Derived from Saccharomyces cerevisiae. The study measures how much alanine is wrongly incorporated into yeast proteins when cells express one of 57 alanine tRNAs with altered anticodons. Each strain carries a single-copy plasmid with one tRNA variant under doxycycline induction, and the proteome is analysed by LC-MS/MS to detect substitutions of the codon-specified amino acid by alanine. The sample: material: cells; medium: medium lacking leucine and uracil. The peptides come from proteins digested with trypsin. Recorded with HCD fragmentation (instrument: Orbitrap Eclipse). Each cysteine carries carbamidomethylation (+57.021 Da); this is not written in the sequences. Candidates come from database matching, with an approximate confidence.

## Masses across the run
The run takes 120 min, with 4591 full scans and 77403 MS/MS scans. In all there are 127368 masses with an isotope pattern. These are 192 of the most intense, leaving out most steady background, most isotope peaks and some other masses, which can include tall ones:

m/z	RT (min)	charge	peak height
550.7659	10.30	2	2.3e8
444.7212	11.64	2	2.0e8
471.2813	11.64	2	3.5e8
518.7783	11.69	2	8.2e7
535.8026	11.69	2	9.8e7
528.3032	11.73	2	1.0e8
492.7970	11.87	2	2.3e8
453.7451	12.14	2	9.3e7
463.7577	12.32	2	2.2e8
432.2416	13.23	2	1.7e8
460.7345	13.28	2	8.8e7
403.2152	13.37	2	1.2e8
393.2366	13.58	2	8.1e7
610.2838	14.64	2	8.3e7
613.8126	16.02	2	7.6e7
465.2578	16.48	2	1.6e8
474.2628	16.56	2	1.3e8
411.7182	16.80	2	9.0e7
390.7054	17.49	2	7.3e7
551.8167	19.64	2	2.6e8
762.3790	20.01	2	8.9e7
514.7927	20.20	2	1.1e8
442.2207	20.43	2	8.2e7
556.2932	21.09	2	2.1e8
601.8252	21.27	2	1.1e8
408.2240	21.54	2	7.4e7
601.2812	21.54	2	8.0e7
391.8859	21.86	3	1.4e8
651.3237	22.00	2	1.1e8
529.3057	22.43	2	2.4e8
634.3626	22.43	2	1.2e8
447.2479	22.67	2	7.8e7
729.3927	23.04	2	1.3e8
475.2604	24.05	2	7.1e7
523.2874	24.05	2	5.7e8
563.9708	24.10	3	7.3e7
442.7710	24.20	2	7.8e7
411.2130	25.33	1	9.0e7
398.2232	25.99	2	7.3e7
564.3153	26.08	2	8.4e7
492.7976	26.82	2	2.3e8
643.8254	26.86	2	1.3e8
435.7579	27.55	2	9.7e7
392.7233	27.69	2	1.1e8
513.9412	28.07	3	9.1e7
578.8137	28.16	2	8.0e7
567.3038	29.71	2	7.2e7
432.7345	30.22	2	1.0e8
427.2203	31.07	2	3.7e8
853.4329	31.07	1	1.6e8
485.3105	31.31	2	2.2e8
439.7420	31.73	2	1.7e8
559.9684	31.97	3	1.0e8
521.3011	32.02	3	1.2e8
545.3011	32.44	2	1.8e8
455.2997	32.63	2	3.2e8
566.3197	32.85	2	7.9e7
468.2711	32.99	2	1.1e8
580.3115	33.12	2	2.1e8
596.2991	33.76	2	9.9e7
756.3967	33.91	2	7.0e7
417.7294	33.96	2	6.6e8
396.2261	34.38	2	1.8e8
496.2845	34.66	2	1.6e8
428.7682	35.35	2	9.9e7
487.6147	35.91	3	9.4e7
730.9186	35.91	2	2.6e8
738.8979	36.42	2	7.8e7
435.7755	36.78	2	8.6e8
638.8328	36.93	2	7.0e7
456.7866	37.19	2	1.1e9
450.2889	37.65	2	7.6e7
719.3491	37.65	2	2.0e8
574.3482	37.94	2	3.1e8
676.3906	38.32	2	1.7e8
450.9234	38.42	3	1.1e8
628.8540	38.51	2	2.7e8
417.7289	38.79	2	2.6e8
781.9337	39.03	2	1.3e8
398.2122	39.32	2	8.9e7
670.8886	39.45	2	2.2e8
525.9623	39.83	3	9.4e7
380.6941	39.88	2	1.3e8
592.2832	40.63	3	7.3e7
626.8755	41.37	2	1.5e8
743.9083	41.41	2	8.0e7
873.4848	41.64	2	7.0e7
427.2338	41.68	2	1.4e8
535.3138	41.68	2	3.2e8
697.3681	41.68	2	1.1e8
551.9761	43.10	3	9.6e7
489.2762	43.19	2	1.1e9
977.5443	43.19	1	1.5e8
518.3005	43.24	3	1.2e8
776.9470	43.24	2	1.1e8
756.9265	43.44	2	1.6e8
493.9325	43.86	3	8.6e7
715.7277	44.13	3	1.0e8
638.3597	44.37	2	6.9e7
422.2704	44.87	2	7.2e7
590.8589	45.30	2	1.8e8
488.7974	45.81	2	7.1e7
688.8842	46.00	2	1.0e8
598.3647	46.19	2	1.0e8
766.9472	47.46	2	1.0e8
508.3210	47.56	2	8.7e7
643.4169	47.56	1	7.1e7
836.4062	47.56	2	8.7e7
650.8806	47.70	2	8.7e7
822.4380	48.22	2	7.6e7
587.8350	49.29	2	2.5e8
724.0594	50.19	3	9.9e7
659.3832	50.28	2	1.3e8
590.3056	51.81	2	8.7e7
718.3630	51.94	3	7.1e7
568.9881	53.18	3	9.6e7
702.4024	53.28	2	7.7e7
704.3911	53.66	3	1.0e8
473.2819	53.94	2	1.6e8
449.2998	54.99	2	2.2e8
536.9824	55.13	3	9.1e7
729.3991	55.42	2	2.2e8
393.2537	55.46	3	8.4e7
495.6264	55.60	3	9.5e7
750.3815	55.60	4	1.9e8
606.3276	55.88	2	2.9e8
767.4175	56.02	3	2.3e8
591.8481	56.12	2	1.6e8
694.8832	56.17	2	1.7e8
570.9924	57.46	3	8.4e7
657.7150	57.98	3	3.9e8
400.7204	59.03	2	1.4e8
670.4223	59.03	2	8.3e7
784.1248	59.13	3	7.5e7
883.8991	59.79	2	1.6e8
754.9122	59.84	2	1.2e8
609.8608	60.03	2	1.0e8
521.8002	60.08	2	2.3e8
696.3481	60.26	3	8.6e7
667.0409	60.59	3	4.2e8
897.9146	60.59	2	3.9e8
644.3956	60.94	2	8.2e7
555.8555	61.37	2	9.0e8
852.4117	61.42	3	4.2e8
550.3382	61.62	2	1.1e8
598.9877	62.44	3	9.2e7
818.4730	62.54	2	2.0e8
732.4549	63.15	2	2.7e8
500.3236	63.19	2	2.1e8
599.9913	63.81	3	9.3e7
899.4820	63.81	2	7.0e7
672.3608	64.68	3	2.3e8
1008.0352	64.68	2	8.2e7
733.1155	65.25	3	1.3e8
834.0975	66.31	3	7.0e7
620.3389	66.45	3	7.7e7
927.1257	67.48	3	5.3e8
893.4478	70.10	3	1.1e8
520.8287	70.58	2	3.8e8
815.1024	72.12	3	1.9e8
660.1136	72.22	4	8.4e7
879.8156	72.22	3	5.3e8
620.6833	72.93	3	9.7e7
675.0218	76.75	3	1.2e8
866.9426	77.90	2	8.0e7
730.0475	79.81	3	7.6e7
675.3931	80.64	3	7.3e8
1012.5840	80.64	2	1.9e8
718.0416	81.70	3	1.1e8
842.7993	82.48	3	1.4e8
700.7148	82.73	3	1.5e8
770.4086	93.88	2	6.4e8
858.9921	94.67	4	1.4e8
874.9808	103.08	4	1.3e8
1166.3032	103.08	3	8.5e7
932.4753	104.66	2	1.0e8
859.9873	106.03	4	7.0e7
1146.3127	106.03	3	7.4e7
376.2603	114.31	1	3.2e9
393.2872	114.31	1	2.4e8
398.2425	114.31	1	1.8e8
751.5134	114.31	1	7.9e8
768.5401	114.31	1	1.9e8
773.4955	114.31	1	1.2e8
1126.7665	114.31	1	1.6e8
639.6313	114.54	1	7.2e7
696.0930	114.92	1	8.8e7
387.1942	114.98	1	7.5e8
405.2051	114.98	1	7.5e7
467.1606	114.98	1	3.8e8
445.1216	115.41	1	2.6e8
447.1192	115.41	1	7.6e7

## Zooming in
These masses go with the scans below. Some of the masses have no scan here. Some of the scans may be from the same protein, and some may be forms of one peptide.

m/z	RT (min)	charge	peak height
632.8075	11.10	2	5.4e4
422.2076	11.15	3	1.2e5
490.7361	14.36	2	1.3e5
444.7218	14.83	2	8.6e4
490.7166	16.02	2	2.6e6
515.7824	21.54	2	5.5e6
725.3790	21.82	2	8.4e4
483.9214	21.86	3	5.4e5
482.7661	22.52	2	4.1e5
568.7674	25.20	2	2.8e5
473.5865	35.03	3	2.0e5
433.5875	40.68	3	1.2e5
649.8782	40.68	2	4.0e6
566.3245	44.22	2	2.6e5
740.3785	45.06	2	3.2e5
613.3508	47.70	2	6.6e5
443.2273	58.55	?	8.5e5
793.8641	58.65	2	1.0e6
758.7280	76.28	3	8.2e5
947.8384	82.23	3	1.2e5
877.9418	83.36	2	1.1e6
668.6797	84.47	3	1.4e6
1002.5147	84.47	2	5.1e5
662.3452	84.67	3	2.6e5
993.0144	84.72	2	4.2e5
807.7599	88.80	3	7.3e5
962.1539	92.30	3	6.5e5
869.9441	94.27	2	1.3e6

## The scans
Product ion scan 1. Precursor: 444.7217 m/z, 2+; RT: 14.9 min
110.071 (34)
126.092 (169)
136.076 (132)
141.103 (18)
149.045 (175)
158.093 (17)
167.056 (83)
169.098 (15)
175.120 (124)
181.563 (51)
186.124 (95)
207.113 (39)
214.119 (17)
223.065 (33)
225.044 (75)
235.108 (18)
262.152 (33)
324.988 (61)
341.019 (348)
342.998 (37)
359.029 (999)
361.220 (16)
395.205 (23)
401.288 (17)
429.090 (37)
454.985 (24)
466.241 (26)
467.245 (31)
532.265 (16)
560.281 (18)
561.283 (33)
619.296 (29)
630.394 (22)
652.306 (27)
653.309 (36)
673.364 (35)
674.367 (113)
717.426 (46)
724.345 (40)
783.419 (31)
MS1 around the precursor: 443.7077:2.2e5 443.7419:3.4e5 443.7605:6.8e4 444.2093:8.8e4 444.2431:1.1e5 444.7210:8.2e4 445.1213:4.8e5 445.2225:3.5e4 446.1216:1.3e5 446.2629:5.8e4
Identified fragments: -
Peptide call: unassigned

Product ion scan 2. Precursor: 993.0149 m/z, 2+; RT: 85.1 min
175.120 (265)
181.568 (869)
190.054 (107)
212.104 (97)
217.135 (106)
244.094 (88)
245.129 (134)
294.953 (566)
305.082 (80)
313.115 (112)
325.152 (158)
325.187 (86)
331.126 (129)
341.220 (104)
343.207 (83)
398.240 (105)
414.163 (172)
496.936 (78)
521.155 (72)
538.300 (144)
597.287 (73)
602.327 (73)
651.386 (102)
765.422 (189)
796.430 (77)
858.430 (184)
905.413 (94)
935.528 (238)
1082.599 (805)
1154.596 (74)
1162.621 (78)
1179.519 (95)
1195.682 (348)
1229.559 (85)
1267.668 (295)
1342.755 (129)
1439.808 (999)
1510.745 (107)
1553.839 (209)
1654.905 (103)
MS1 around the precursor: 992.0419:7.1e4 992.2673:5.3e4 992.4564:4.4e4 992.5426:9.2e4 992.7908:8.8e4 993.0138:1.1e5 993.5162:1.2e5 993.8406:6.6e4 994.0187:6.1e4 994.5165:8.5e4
Identified fragments:
- 175.12: y1
- 538.30: y4
- 651.39: y5
- 765.42: y6
- 935.53: y7
- 1082.60: y8
- 1195.68: y9
- 1342.76: y10
- 1439.81: y11
- 1553.84: y12
- 1654.91: y13
- 331.13: b3
- 313.12: b3-H2O
- 414.16: b4-H2O
- 212.10: int. NP
- 217.14: int. PF-CO
- 245.13: int. PF
- 398.24: int. K(ac)NI
Peptide call: DSQTNPFIFK(ac)NISYLR (confidence 99%)
Protein: Endoribonuclease YSH1 (YSH1, Q06224)

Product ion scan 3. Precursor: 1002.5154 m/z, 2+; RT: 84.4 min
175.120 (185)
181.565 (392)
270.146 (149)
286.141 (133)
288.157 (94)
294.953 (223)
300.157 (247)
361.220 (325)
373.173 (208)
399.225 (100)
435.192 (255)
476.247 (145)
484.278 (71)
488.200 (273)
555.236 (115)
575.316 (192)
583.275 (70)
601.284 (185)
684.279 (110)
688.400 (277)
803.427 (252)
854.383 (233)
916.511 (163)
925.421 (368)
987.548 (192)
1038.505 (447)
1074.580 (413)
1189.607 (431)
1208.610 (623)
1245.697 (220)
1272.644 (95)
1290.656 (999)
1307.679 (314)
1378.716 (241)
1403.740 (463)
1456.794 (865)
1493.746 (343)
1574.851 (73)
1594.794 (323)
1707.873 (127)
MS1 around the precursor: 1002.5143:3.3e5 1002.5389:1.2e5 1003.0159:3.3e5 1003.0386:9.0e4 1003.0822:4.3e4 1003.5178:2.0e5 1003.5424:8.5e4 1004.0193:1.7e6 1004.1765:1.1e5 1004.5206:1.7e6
Identified fragments:
- 175.12: y1
- 361.22: y3
- 476.25: y4
- 575.32: y5
- 688.40: y6
- 803.43: y7
- 916.51: y8
- 987.55: y9
- 1074.58: y10
- 1189.61: y11
- 1290.66: y12
- 1403.74: y13
- 601.28: b5
- 1272.64: y12-H2O
- 583.28: b5-H2O
- 288.16: a3
- 286.14: int. DK(ac)
- 300.16: int. AID
- 373.17: int. SDK(ac)
- 399.23: int. DK(ac)L
- 488.20: int. DSDK(ac)
Peptide call: IDSDK(ac)LTDSAIDIVDSVR (confidence 99%)
Protein: DNA-directed RNA polymerase I subunit RPA49 (RPA49, Q01080)

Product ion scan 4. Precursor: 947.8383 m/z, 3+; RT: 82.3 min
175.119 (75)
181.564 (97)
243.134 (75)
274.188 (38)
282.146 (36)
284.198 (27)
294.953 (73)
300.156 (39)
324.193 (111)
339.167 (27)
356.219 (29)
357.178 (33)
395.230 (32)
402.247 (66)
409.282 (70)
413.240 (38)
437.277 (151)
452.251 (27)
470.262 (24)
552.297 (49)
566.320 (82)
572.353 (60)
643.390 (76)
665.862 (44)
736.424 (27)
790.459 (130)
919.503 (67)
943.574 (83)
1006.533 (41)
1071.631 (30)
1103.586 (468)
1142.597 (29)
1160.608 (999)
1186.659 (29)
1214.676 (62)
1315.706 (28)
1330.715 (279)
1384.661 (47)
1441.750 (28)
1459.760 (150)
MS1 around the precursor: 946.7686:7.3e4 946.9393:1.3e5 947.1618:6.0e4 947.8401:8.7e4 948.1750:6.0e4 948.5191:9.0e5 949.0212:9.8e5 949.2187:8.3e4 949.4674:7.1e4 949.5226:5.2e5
Identified fragments: -
Peptide call: none found

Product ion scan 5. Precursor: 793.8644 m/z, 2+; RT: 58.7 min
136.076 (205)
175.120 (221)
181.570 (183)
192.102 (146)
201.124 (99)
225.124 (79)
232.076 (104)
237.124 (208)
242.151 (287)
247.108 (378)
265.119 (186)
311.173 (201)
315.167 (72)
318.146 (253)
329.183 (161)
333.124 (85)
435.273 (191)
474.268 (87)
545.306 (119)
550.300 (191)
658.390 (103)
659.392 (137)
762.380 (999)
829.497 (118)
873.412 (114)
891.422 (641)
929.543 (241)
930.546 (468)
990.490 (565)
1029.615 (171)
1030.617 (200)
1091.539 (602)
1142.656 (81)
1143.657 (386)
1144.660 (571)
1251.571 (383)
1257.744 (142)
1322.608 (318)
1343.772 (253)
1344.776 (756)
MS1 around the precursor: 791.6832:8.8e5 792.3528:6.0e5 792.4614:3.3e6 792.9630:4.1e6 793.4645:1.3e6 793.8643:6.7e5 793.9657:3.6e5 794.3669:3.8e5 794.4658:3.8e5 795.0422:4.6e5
Identified fragments:
- 175.12: y1
- 435.27: y3
- 550.30: y4
- 762.38: y6
- 891.42: y7
- 990.49: y8
- 1091.54: y9
- 1251.57: y10
- 1322.61: y11
- 265.12: b2
- 873.41: y7-H2O
- 247.11: b2-H2O
- 318.15: b3-H2O
- 237.12: a2
- 201.12: int. TV
- 232.08: int. AC
- 333.12: int. TAC
- 136.08: Y immonium
Peptide call: YTACTVEPDDFLR (confidence 99%)
Protein: Chitin synthase 2 (CHS2, P14180)

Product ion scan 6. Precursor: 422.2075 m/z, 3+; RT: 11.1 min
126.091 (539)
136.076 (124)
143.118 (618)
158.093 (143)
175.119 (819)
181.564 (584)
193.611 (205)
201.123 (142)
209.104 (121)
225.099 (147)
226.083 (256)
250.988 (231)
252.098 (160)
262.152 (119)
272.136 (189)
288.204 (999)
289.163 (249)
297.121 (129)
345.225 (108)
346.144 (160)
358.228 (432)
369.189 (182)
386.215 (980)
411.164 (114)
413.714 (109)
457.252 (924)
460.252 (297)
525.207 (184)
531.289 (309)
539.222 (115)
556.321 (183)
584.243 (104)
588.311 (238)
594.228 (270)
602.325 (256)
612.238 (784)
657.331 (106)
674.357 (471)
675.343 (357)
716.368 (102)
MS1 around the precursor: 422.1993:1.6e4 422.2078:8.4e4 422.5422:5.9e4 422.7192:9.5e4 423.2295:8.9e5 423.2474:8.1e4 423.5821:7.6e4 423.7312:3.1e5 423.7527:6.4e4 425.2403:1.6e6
Identified fragments:
- 175.12: y1
- 289.16: y2
- 386.22: y3
- 193.61: y3++
- 457.25: y4
- 556.32: y5
- 411.16: b4
- 525.21: b5
- 612.24: b6
- 158.09: y1-NH3
- 272.14: y2-NH3
- 369.19: y3-NH3
- 594.23: b6-H2O
- 346.14: b7-H2O++
- 584.24: a6
- 209.10: int. AH
Peptide call: DSAHNSPVAPNR (confidence 99%)
Protein: Chitin synthase 2 (CHS2, P14180)

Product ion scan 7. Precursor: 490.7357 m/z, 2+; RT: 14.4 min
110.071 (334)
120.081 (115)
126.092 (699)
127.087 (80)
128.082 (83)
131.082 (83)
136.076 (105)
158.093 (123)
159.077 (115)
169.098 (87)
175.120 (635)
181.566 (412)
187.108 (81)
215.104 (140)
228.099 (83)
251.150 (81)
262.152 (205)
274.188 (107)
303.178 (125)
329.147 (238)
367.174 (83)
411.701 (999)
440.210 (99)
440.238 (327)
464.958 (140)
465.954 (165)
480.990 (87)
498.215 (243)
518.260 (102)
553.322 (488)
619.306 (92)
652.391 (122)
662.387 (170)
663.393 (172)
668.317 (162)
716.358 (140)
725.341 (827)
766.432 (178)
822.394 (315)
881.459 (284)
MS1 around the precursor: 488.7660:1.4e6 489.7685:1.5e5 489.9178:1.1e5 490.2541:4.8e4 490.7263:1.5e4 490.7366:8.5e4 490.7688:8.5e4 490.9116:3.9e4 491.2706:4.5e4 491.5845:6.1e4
Identified fragments:
- 175.12: y1
- 498.22: y3
- 668.32: y4
- 725.34: y5
- 822.39: y6
- 411.70: y6++
- 440.21: y7++
- 159.08: b2
- 158.09: y1-NH3
- 131.08: a2
- 126.09: K(ac)-NH3 immonium
- 136.08: Y immonium
Peptide call: TGPGK(ac)CYR (confidence 99%)
Protein: Pre-mRNA-splicing factor ATP-dependent RNA helicase PRP22 (PRP22, P24384)
Another precursor seems to contribute: VDNVLHQR, charge 2, m/z 490.77; its peaks: b2 215.10, y2 303.18, b3 329.15, y3 440.24, y4 553.32, y5 652.39, y6 766.43, y7 881.46

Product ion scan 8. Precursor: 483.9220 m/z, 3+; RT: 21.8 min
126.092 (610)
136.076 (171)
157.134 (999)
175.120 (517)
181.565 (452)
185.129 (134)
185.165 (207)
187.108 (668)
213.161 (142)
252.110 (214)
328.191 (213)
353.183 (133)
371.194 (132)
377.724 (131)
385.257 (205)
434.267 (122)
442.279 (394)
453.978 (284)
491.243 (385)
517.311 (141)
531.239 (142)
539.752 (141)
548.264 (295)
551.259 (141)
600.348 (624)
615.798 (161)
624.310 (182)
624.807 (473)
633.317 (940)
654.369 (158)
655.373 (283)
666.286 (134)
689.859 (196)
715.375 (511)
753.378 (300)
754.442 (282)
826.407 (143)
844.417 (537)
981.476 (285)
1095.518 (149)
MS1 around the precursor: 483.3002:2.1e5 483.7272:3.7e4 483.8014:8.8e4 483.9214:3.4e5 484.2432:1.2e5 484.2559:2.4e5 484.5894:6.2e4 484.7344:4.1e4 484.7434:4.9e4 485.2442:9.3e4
Identified fragments:
- 175.12: y1
- 385.26: y3
- 442.28: y4
- 600.35: y6
- 715.38: y7
- 844.42: y8
- 981.48: y9
- 491.24: y9++
- 1095.52: y10
- 548.26: y10++
- 633.32: y11++
- 689.86: y12++
- 185.13: b2
- 826.41: y8-H2O
- 539.75: y10-NH3++
- 624.31: y11-H2O++
- 624.81: y11-NH3++
- 157.13: a2
- 252.11: int. NH
- 551.26: int. K(ac)NHE
- 126.09: K(ac)-NH3 immonium
Peptide call: ALK(ac)NHEDGTGPLR (confidence 99%)
Protein: Chitin synthase 2 (CHS2, P14180)

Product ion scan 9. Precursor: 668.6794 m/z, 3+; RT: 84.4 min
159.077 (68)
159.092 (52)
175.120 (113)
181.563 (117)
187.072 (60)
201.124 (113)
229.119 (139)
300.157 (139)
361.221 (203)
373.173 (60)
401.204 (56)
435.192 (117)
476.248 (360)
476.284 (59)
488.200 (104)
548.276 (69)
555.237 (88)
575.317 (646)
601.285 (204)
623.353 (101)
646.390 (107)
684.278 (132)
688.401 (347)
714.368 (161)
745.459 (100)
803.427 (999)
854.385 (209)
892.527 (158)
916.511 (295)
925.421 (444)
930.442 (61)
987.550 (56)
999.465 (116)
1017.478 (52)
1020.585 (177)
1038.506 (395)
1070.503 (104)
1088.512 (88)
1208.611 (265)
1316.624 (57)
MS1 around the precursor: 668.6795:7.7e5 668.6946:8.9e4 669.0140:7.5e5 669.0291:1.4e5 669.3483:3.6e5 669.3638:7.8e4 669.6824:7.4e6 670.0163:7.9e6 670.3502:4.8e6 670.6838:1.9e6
Same neutral mass as scan 3, in a different charge state and at about the same time. Recurring here: that scan's y1, y3, y4, y5, y6, y7, y8 and y9.
Identified fragments:
- 175.12: y1
- 361.22: y3
- 476.25: y4
- 575.32: y5
- 688.40: y6
- 803.43: y7
- 916.51: y8
- 987.55: y9
- 229.12: b2
- 601.29: b5
- 714.37: b6
- 930.44: b8
- 1017.48: b9
- 1088.51: b10
- 1316.62: b12
- 999.47: b9-H2O
- 1070.50: b10-H2O
- 201.12: a2
- 159.08: int. SA
- 300.16: int. AID
- 373.17: int. SDK(ac)
- 401.20: int. VDSV
- 488.20: int. DSDK(ac)
Peptide call: IDSDK(ac)LTDSAIDIVDSVR (confidence 98%)
Protein: DNA-directed RNA polymerase I subunit RPA49 (RPA49, Q01080)

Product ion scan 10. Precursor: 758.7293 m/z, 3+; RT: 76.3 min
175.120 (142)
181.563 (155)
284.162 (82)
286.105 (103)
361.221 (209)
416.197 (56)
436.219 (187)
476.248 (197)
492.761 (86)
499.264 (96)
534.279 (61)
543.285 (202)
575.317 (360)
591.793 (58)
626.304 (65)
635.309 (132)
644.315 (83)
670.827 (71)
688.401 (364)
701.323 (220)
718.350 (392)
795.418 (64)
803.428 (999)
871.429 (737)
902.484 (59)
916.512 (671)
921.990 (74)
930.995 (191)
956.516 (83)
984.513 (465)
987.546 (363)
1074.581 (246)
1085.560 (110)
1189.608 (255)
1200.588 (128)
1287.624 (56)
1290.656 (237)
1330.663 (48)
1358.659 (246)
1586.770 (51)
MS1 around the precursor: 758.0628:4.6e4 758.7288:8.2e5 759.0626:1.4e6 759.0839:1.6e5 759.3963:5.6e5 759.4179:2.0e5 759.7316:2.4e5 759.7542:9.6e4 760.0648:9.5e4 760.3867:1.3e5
Relative to scan 9, this peptide measures about 270.15 Da heavier. Shared peaks include that scan's y1, y3, y4, y5, y6, y7, y8 and y9. Shifted by that mass: scan 9's b2 to 499.26 (b4 here), b5 to 871.43 (b7 here), b6 to 984.51 (b8 here), b8 to 1200.59 (b10 here), b9 to 1287.62 (b11 here).
Identified fragments:
- 175.12: y1
- 361.22: y3
- 476.25: y4
- 575.32: y5
- 688.40: y6
- 803.43: y7
- 916.51: y8
- 987.55: y9
- 1074.58: y10
- 1189.61: y11
- 1290.66: y12
- 499.26: b4
- 701.32: b6
- 871.43: b7
- 436.22: b7++
- 984.51: b8
- 492.76: b8++
- 1085.56: b9
- 543.29: b9++
- 1200.59: b10
- 1287.62: b11
- 644.32: b11++
- 1358.66: b12
- 1586.77: b14
- 534.28: b9-H2O++
- 591.79: b10-H2O++
- 635.31: b11-H2O++
- 670.83: b12-H2O++
- 956.52: a8
- 1330.66: a12
Peptide call: NRIDSDK(ac)LTDSAIDIVDSVR (confidence 99%)
Protein: DNA-directed RNA polymerase I subunit RPA49 (RPA49, Q01080)

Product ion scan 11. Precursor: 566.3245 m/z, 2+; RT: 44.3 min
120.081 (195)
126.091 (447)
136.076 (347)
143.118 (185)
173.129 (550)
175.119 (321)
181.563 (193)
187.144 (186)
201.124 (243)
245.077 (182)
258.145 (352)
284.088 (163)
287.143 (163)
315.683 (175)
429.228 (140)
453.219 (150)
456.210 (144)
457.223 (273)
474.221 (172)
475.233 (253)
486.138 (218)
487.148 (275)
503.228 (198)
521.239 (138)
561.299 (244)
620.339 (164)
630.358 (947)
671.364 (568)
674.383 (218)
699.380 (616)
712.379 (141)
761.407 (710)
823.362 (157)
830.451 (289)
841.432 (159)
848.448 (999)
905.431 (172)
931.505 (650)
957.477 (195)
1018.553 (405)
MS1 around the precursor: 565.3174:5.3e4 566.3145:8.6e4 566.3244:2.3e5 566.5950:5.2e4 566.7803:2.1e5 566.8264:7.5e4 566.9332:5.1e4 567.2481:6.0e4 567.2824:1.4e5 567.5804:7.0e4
Identified fragments:
- 175.12: y1
- 561.30: y4
- 674.38: y5
- 848.45: y7
- 1018.55: y9
- 143.12: a2
- 258.15: int. GIS
- 126.09: K(ac)-NH3 immonium
Peptide call: IGISSLEK(ac)SR (confidence 99%)
Protein: Vacuolar protein-sorting-associated protein 36 (VPS36, Q06696)

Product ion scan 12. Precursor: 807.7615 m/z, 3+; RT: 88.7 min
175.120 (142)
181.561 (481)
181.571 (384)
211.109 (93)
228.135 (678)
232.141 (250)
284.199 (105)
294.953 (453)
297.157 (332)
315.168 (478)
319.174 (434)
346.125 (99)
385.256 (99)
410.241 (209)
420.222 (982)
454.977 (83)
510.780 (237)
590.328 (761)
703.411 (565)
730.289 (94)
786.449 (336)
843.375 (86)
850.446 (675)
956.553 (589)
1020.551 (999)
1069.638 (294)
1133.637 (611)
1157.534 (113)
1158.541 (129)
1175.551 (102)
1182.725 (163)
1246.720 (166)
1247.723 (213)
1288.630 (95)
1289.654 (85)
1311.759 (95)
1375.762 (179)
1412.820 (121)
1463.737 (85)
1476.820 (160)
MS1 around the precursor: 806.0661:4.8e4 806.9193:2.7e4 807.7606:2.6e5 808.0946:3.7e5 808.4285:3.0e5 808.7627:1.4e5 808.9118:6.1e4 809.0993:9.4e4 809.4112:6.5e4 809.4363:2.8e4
Identified fragments: -
Peptide call: no peptide assigned

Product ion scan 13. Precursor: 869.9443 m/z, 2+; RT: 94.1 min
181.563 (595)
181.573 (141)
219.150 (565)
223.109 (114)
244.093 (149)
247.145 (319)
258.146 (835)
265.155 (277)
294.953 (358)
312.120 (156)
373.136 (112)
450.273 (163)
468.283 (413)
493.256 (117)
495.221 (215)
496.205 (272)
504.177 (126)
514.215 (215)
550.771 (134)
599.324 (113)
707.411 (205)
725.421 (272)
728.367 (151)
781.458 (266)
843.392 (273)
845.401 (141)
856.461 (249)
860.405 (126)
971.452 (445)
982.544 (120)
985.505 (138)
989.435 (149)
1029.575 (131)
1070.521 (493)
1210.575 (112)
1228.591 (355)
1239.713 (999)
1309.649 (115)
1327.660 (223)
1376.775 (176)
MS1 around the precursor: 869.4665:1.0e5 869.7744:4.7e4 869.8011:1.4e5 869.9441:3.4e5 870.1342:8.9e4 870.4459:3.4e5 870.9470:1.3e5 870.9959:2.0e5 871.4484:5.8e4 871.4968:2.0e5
Identified fragments:
- 265.16: y2
- 258.15: b2
- 468.28: b4
- 725.42: b6
- 856.46: b7
- 985.51: b8
- 493.26: b8++
- 550.77: b9++
- 1228.59: b10
- 1327.66: b11
- 247.15: y2-H2O
- 450.27: b4-H2O
- 707.41: b6-H2O
- 1210.58: b10-H2O
- 1309.65: b11-H2O
- 373.14: int. EDQ
- 504.18: int. MEDQ
- 599.32: int. PLSK(ac)M
- 728.37: int. PLSK(ac)ME
Peptide call: SK(ac)PLSK(ac)MEDQVFVF (confidence 70%); else (ac)-SKPLSK(ac)MEDQVFVF (confidence 15%); else another sequence or form (confidence 15%)
These differ only in where the modification sits.
Protein: NADH-cytochrome b5 reductase 1 (CBR1, P38626)

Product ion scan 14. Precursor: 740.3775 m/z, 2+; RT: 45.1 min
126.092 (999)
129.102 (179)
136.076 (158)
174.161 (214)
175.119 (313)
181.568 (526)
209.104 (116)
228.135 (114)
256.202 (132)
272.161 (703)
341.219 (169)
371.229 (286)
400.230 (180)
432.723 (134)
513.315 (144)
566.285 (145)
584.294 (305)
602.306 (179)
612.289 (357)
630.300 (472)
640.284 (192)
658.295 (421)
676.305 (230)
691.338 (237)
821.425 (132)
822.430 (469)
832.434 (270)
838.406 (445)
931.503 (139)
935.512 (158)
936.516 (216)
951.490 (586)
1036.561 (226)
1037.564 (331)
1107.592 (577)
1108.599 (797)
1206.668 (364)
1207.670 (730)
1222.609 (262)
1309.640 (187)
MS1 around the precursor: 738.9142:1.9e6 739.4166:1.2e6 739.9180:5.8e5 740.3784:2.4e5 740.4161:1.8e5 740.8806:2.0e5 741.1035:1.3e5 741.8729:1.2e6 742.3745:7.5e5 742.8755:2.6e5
Identified fragments:
- 175.12: y1
- 691.34: y6
- 838.41: y7
- 951.49: y8
- 1222.61: y11
- 1309.64: y12
- 126.09: K(ac)-NH3 immonium
Peptide call: K(ac)SDGVLFSQATER (confidence 98%)
Protein: Vacuolar protein-sorting-associated protein 36 (VPS36, Q06696)

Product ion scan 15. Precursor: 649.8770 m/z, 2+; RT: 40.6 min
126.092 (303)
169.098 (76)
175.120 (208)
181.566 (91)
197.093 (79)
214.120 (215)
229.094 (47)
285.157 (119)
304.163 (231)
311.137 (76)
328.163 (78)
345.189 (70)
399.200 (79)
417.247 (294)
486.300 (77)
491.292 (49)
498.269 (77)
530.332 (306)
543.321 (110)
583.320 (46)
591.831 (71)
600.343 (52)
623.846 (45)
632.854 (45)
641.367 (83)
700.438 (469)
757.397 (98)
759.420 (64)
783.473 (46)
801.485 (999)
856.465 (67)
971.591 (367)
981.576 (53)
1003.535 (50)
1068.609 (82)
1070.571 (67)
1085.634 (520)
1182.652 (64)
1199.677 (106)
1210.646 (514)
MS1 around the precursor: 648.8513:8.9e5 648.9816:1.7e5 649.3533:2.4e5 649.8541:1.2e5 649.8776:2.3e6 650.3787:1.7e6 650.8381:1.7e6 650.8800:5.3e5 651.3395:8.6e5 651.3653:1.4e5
Identified fragments:
- 175.12: y1
- 304.16: y2
- 417.25: y3
- 530.33: y4
- 700.44: y5
- 801.49: y6
- 971.59: y7
- 486.30: y7++
- 1085.63: y8
- 543.32: y8++
- 1199.68: y9
- 600.34: y9++
- 214.12: b2
- 328.16: b3
- 498.27: b4
- 783.47: y6-H2O
- 1068.61: y8-NH3
- 1182.65: y9-NH3
- 591.83: y9-NH3++
- 197.09: b2-NH3
- 311.14: b3-NH3
- 641.37: p-NH3++
- 229.09: int. NN
- 285.16: int. NK(ac)
- 399.20: int. NNK(ac)
- 126.09: K(ac)-NH3 immonium
Peptide call: VNNK(ac)TK(ac)LLER (confidence 90%)
Protein: DNA-directed RNA polymerase I subunit RPA49 (RPA49, Q01080)

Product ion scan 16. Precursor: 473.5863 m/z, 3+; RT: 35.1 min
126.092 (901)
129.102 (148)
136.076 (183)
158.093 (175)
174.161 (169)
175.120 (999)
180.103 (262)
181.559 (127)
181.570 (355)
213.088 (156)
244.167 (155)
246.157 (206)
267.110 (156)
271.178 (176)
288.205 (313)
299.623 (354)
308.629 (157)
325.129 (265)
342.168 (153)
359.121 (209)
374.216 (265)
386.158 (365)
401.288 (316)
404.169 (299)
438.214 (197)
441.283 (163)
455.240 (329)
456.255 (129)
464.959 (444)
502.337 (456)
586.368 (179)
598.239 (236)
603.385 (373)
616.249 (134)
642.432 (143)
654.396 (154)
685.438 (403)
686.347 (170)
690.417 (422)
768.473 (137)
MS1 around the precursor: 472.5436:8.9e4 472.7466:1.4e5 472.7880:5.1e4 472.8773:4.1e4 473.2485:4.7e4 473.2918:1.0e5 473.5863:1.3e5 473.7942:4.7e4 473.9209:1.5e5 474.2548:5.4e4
Identified fragments:
- 175.12: y1
- 288.21: y2
- 401.29: y3
- 502.34: y4
- 603.39: y5
- 690.42: y6
- 267.11: b2
- 404.17: b3
- 616.25: b5
- 308.63: b5++
- 158.09: y1-NH3
- 271.18: y2-NH3
- 386.16: b3-H2O
- 598.24: b5-H2O
- 299.62: b5-H2O++
- 213.09: int. PD
Peptide call: EHHPDLSTTILR (confidence 99%)
Protein: Endoribonuclease YSH1 (YSH1, Q06224)

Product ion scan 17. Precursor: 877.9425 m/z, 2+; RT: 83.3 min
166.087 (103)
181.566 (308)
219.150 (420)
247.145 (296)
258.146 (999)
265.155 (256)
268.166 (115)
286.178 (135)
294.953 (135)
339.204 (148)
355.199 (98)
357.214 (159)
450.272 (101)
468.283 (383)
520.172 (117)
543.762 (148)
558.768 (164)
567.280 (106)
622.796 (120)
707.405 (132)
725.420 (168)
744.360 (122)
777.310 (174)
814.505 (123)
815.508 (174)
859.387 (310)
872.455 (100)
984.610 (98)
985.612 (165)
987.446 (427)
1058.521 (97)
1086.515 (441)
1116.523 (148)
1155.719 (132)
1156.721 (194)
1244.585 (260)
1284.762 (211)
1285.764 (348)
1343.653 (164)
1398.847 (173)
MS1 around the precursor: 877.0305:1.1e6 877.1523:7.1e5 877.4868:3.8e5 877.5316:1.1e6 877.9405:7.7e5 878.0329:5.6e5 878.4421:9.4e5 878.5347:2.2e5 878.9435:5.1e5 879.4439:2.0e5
Identified fragments:
- 166.09: y1
- 265.16: y2
- 258.15: b2
- 355.20: b3
- 468.28: b4
- 725.42: b6
- 872.46: b7
- 1116.52: b9
- 558.77: b9++
- 1244.59: b10
- 622.80: b10++
- 1343.65: b11
- 247.15: y2-H2O
- 450.27: b4-H2O
- 707.41: b6-H2O
- 520.17: int. M(ox)EDQ
- 744.36: int. PLSK(ac)M(ox)E
Peptide call: SK(ac)PLSK(ac)M(ox)EDQVFVF (confidence 50%); else (ac)-SKPLSK(ac)M(ox)EDQVFVF (confidence 35%); else another sequence or form (confidence 15%)
These differ only in where the modification sits.
Protein: NADH-cytochrome b5 reductase 1 (CBR1, P38626)

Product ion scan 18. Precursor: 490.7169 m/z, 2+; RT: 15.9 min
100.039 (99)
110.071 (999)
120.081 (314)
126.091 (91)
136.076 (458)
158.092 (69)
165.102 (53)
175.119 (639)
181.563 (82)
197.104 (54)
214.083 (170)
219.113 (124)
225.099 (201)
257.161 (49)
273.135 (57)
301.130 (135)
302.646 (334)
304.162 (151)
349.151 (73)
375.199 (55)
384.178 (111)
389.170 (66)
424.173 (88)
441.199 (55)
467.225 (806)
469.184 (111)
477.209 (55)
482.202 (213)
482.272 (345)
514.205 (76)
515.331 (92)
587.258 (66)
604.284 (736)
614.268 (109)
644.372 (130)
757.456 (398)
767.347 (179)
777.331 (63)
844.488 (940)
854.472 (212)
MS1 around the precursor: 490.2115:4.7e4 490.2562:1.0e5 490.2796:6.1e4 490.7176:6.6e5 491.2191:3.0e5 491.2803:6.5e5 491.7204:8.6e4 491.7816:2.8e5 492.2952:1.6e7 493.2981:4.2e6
Identified fragments:
- 175.12: y1
- 304.16: y2
- 467.23: y3
- 604.28: y4
- 302.65: y4++
- 767.35: y5
- 384.18: y5++
- 441.20: y6++
- 100.04: b1
- 214.08: b2
- 514.21: b4
- 158.09: y1-NH3
- 587.26: y4-NH3
- 349.15: a3
- 482.20: p-NH3++
- 273.14: int. YH-CO
- 301.13: int. YH
- 110.07: H immonium
- 136.08: Y immonium
Peptide call: (ac)-GNYHYER (confidence 90%)
Protein: NADH-cytochrome b5 reductase 1 (CBR1, P38626)

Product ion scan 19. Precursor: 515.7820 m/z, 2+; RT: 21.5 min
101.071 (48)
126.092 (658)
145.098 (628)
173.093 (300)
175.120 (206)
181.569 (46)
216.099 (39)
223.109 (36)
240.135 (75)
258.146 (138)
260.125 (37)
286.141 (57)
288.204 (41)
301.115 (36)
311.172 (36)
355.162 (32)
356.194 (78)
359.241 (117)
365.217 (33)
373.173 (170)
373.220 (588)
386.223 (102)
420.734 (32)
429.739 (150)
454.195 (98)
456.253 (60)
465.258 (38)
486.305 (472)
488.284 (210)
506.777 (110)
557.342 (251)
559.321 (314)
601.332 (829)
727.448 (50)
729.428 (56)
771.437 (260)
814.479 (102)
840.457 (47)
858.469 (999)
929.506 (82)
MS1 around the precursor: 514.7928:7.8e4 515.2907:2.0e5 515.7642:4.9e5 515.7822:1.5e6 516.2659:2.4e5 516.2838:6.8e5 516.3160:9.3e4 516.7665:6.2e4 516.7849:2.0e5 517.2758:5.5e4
Identified fragments:
- 175.12: y1
- 373.22: y3
- 486.31: y4
- 601.33: y5
- 771.44: y6
- 386.22: y6++
- 858.47: y7
- 429.74: y7++
- 929.51: y8
- 465.26: y8++
- 173.09: b2
- 260.13: b3
- 356.19: y3-NH3
- 840.46: y7-H2O
- 420.73: y7-H2O++
- 456.25: y8-H2O++
- 145.10: a2
- 506.78: p-H2O++
- 240.14: int. SK(ac)-H2O
- 258.15: int. SK(ac)
- 286.14: int. K(ac)D
- 355.16: int. SK(ac)D-H2O
- 373.17: int. SK(ac)D
- 126.09: K(ac)-NH3 immonium
Peptide call: TASK(ac)DLPTR (confidence 99%)
Protein: DNA-directed RNA polymerase I subunit RPA49 (RPA49, Q01080)

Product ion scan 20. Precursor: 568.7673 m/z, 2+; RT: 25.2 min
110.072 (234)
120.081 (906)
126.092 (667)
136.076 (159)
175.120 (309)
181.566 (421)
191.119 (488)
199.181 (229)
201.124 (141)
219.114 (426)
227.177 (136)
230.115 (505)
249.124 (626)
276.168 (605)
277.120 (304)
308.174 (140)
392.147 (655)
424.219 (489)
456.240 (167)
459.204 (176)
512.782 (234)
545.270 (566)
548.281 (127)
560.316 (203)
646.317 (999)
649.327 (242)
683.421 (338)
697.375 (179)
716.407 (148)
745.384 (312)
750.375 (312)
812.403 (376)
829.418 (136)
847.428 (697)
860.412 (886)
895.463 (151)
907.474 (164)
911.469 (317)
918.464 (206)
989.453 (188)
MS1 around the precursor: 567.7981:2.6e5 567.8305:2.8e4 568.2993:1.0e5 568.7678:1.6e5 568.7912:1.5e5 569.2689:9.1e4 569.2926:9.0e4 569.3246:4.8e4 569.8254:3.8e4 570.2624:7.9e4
Identified fragments:
- 175.12: y1
- 276.17: y2
- 545.27: y5
- 646.32: y6
- 745.38: y7
- 860.41: y8
- 989.45: y9
- 277.12: b2
- 392.15: b3
- 249.12: a2
- 201.12: int. VT
- 120.08: F immonium
Peptide call: FEDVTGPDTR (confidence 99%)
Protein: Pre-mRNA-splicing factor ATP-dependent RNA helicase PRP22 (PRP22, P24384)

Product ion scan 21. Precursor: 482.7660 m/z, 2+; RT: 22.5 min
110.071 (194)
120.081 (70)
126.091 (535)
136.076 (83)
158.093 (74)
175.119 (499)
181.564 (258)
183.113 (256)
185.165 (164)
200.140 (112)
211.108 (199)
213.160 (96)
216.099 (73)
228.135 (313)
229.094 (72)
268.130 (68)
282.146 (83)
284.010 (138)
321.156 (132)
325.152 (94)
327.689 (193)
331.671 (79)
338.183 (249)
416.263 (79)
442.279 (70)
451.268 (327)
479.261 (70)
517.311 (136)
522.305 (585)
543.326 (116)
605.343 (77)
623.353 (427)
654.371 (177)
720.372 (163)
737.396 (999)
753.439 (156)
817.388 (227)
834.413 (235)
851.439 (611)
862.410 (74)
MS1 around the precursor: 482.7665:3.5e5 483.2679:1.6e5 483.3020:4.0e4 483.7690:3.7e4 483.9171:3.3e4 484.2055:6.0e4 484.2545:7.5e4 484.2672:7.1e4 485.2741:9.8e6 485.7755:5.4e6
Identified fragments:
- 175.12: y1
- 338.18: y2
- 451.27: y3
- 522.31: y4
- 623.35: y5
- 737.40: y6
- 851.44: y7
- 228.14: b2
- 158.09: y1-NH3
- 321.16: y2-NH3
- 605.34: y5-H2O
- 720.37: y6-NH3
- 834.41: y7-NH3
- 211.11: b2-NH3
- 325.15: b3-NH3
- 200.14: a2
- 216.10: int. NT
- 229.09: int. NN
- 136.08: Y immonium
Peptide call: LNNTAIYR (confidence 99%)
Protein: Chitin synthase 2 (CHS2, P14180)

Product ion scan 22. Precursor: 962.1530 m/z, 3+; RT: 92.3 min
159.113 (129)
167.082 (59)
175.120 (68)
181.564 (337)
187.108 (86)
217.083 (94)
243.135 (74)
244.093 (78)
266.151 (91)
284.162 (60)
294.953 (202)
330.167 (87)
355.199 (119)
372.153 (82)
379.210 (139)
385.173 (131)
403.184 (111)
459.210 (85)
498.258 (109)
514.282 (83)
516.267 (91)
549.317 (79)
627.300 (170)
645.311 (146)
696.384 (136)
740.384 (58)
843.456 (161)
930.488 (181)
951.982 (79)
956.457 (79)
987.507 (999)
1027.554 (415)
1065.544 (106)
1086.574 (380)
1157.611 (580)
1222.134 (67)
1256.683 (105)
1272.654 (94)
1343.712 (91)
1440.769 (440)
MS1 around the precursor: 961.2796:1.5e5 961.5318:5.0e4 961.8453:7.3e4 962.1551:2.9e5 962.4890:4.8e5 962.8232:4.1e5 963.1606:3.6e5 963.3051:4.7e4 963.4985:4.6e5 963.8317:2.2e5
Identified fragments:
- 175.12: y1
- 379.21: y3
- 549.32: y4
- 696.38: y5
- 843.46: y6
- 930.49: y7
- 987.51: y8
- 1086.57: y9
- 1157.61: y10
- 1256.68: y11
- 1343.71: y12
- 1440.77: y13
- 187.11: b2
- 403.18: b4
- 516.27: b5
- 645.31: b6
- 385.17: b4-H2O
- 498.26: b5-H2O
- 627.30: b6-H2O
- 740.38: b7-H2O
- 159.11: a2
- 217.08: int. SE
- 243.14: int. EI
- 244.09: int. QD
- 266.15: int. PSV-H2O
- 284.16: int. PSV
- 330.17: int. SEI
- 355.20: int. PSVA
- 372.15: int. QDQ
- 459.21: int. SEIE
Peptide call: SVSEIEIESVQDQPSVAVGSFFK(ac)GFR (confidence 99%)
Protein: DNA-directed RNA polymerase I subunit RPA49 (RPA49, Q01080)

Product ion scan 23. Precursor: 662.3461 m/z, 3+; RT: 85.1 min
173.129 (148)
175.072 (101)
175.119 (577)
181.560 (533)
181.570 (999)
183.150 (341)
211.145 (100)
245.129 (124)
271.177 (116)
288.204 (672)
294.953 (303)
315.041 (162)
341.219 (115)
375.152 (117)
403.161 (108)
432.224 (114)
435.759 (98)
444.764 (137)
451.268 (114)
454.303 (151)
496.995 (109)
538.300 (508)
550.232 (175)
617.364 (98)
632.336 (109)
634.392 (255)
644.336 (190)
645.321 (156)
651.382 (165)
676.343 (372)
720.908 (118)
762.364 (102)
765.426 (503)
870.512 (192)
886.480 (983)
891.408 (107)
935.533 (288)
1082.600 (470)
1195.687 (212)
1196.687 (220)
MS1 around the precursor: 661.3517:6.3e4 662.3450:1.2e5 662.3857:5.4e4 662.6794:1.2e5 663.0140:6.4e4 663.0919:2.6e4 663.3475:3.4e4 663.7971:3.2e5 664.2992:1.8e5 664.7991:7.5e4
Same neutral mass as scan 2, at another charge and at about the same time. Shared peaks include that scan's y1, y4, y5, y6, y7, y8 and y9.
Identified fragments:
- 175.12: y1
- 288.20: y2
- 451.27: y3
- 538.30: y4
- 651.38: y5
- 765.43: y6
- 935.53: y7
- 1082.60: y8
- 1195.69: y9
- 271.18: y2-NH3
- 175.07: a2
- 432.22: int. FK(ac)N
- 1196.69: y9 M+1
Peptide call: DSQTNPFIFK(ac)NISYLR (confidence 99%)
Protein: Endoribonuclease YSH1 (YSH1, Q06224)

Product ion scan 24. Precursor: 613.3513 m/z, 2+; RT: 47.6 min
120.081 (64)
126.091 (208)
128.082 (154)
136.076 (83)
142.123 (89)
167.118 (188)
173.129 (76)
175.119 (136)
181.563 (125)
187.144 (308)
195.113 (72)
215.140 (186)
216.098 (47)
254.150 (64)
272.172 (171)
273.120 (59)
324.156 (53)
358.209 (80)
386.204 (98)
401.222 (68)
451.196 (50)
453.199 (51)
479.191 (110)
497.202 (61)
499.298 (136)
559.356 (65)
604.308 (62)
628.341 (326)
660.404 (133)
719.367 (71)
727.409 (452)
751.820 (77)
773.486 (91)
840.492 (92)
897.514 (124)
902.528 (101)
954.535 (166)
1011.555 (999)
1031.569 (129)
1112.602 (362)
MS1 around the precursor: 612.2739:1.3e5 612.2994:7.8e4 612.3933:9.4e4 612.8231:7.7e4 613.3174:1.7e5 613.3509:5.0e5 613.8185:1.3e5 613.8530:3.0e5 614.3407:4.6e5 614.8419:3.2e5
Identified fragments:
- 175.12: y1
- 272.17: y2
- 499.30: y4
- 1112.60: y10
- 727.41: b7
- 897.51: b8
- 954.54: b9
- 126.09: K(ac)-NH3 immonium
Peptide call: IGDSIQIK(ac)GPR (confidence 35%); else another sequence or form (confidence 65%)
Protein: NADH-cytochrome b5 reductase 1 (CBR1, P38626), if the peptide is right

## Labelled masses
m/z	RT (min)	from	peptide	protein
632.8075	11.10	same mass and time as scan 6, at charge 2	DSAHNSPVAPNR	CHS2
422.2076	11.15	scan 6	DSAHNSPVAPNR	CHS2
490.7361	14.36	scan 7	TGPGK(ac)CYR	PRP22
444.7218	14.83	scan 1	unlabelled	-
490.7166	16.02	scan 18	(ac)-GNYHYER	CBR1
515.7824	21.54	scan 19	TASK(ac)DLPTR	RPA49
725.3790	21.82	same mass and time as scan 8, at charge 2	ALK(ac)NHEDGTGPLR	CHS2
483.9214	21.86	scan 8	ALK(ac)NHEDGTGPLR	CHS2
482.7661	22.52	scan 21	LNNTAIYR	CHS2
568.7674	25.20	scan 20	FEDVTGPDTR	PRP22
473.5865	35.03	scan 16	EHHPDLSTTILR	YSH1
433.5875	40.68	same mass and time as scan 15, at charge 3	VNNK(ac)TK(ac)LLER	RPA49
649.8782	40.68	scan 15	VNNK(ac)TK(ac)LLER	RPA49
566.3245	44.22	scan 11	IGISSLEK(ac)SR	VPS36
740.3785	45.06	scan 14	K(ac)SDGVLFSQATER	VPS36
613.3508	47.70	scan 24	IGDSIQIK(ac)GPR (only a guess)	CBR1, if the peptide is right
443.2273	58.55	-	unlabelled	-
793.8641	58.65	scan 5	YTACTVEPDDFLR	CHS2
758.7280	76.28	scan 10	NRIDSDK(ac)LTDSAIDIVDSVR	RPA49
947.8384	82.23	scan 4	unlabelled	-
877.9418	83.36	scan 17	SK(ac)PLSK(ac)M(ox)EDQVFVF (site uncertain)	CBR1
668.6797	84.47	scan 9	IDSDK(ac)LTDSAIDIVDSVR	RPA49
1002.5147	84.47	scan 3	IDSDK(ac)LTDSAIDIVDSVR	RPA49
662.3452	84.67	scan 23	DSQTNPFIFK(ac)NISYLR	YSH1
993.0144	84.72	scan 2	DSQTNPFIFK(ac)NISYLR	YSH1
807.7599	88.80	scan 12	unlabelled	-
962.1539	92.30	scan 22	SVSEIEIESVQDQPSVAVGSFFK(ac)GFR	RPA49
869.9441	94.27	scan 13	SK(ac)PLSK(ac)MEDQVFVF (site uncertain)	CBR1

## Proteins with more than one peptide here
- Scans 2, 16 and 23: 2 peptides of Endoribonuclease YSH1 (YSH1, Q06224). These scans cover residues 307-322 and 557-568 of its 779 residues.
- Scans 3, 9, 10, 15, 19 and 22: 5 peptides of DNA-directed RNA polymerase I subunit RPA49 (RPA49, Q01080). These scans cover residues 6-31, 147-175 and 277-286 of its 415 residues.
- Scans 5, 6, 8 and 21: 4 peptides of Chitin synthase 2 (CHS2, P14180). These scans cover residues 81-92, 264-276, 446-453 and 525-537 of its 963 residues.
- Scans 7 and 20: 2 peptides of Pre-mRNA-splicing factor ATP-dependent RNA helicase PRP22 (PRP22, P24384). These scans cover residues 566-575 and 812-819 of its 1145 residues.
- Scans 11 and 14: 2 peptides of Vacuolar protein-sorting-associated protein 36 (VPS36, Q06696). These scans cover residues 262-274 and 323-332 of its 566 residues.
- Scans 13, 17 and 18: 2 peptides of NADH-cytochrome b5 reductase 1 (CBR1, P38626). These scans cover residues 137-143 and 271-284 of its 284 residues. Scan 24 may belong here too.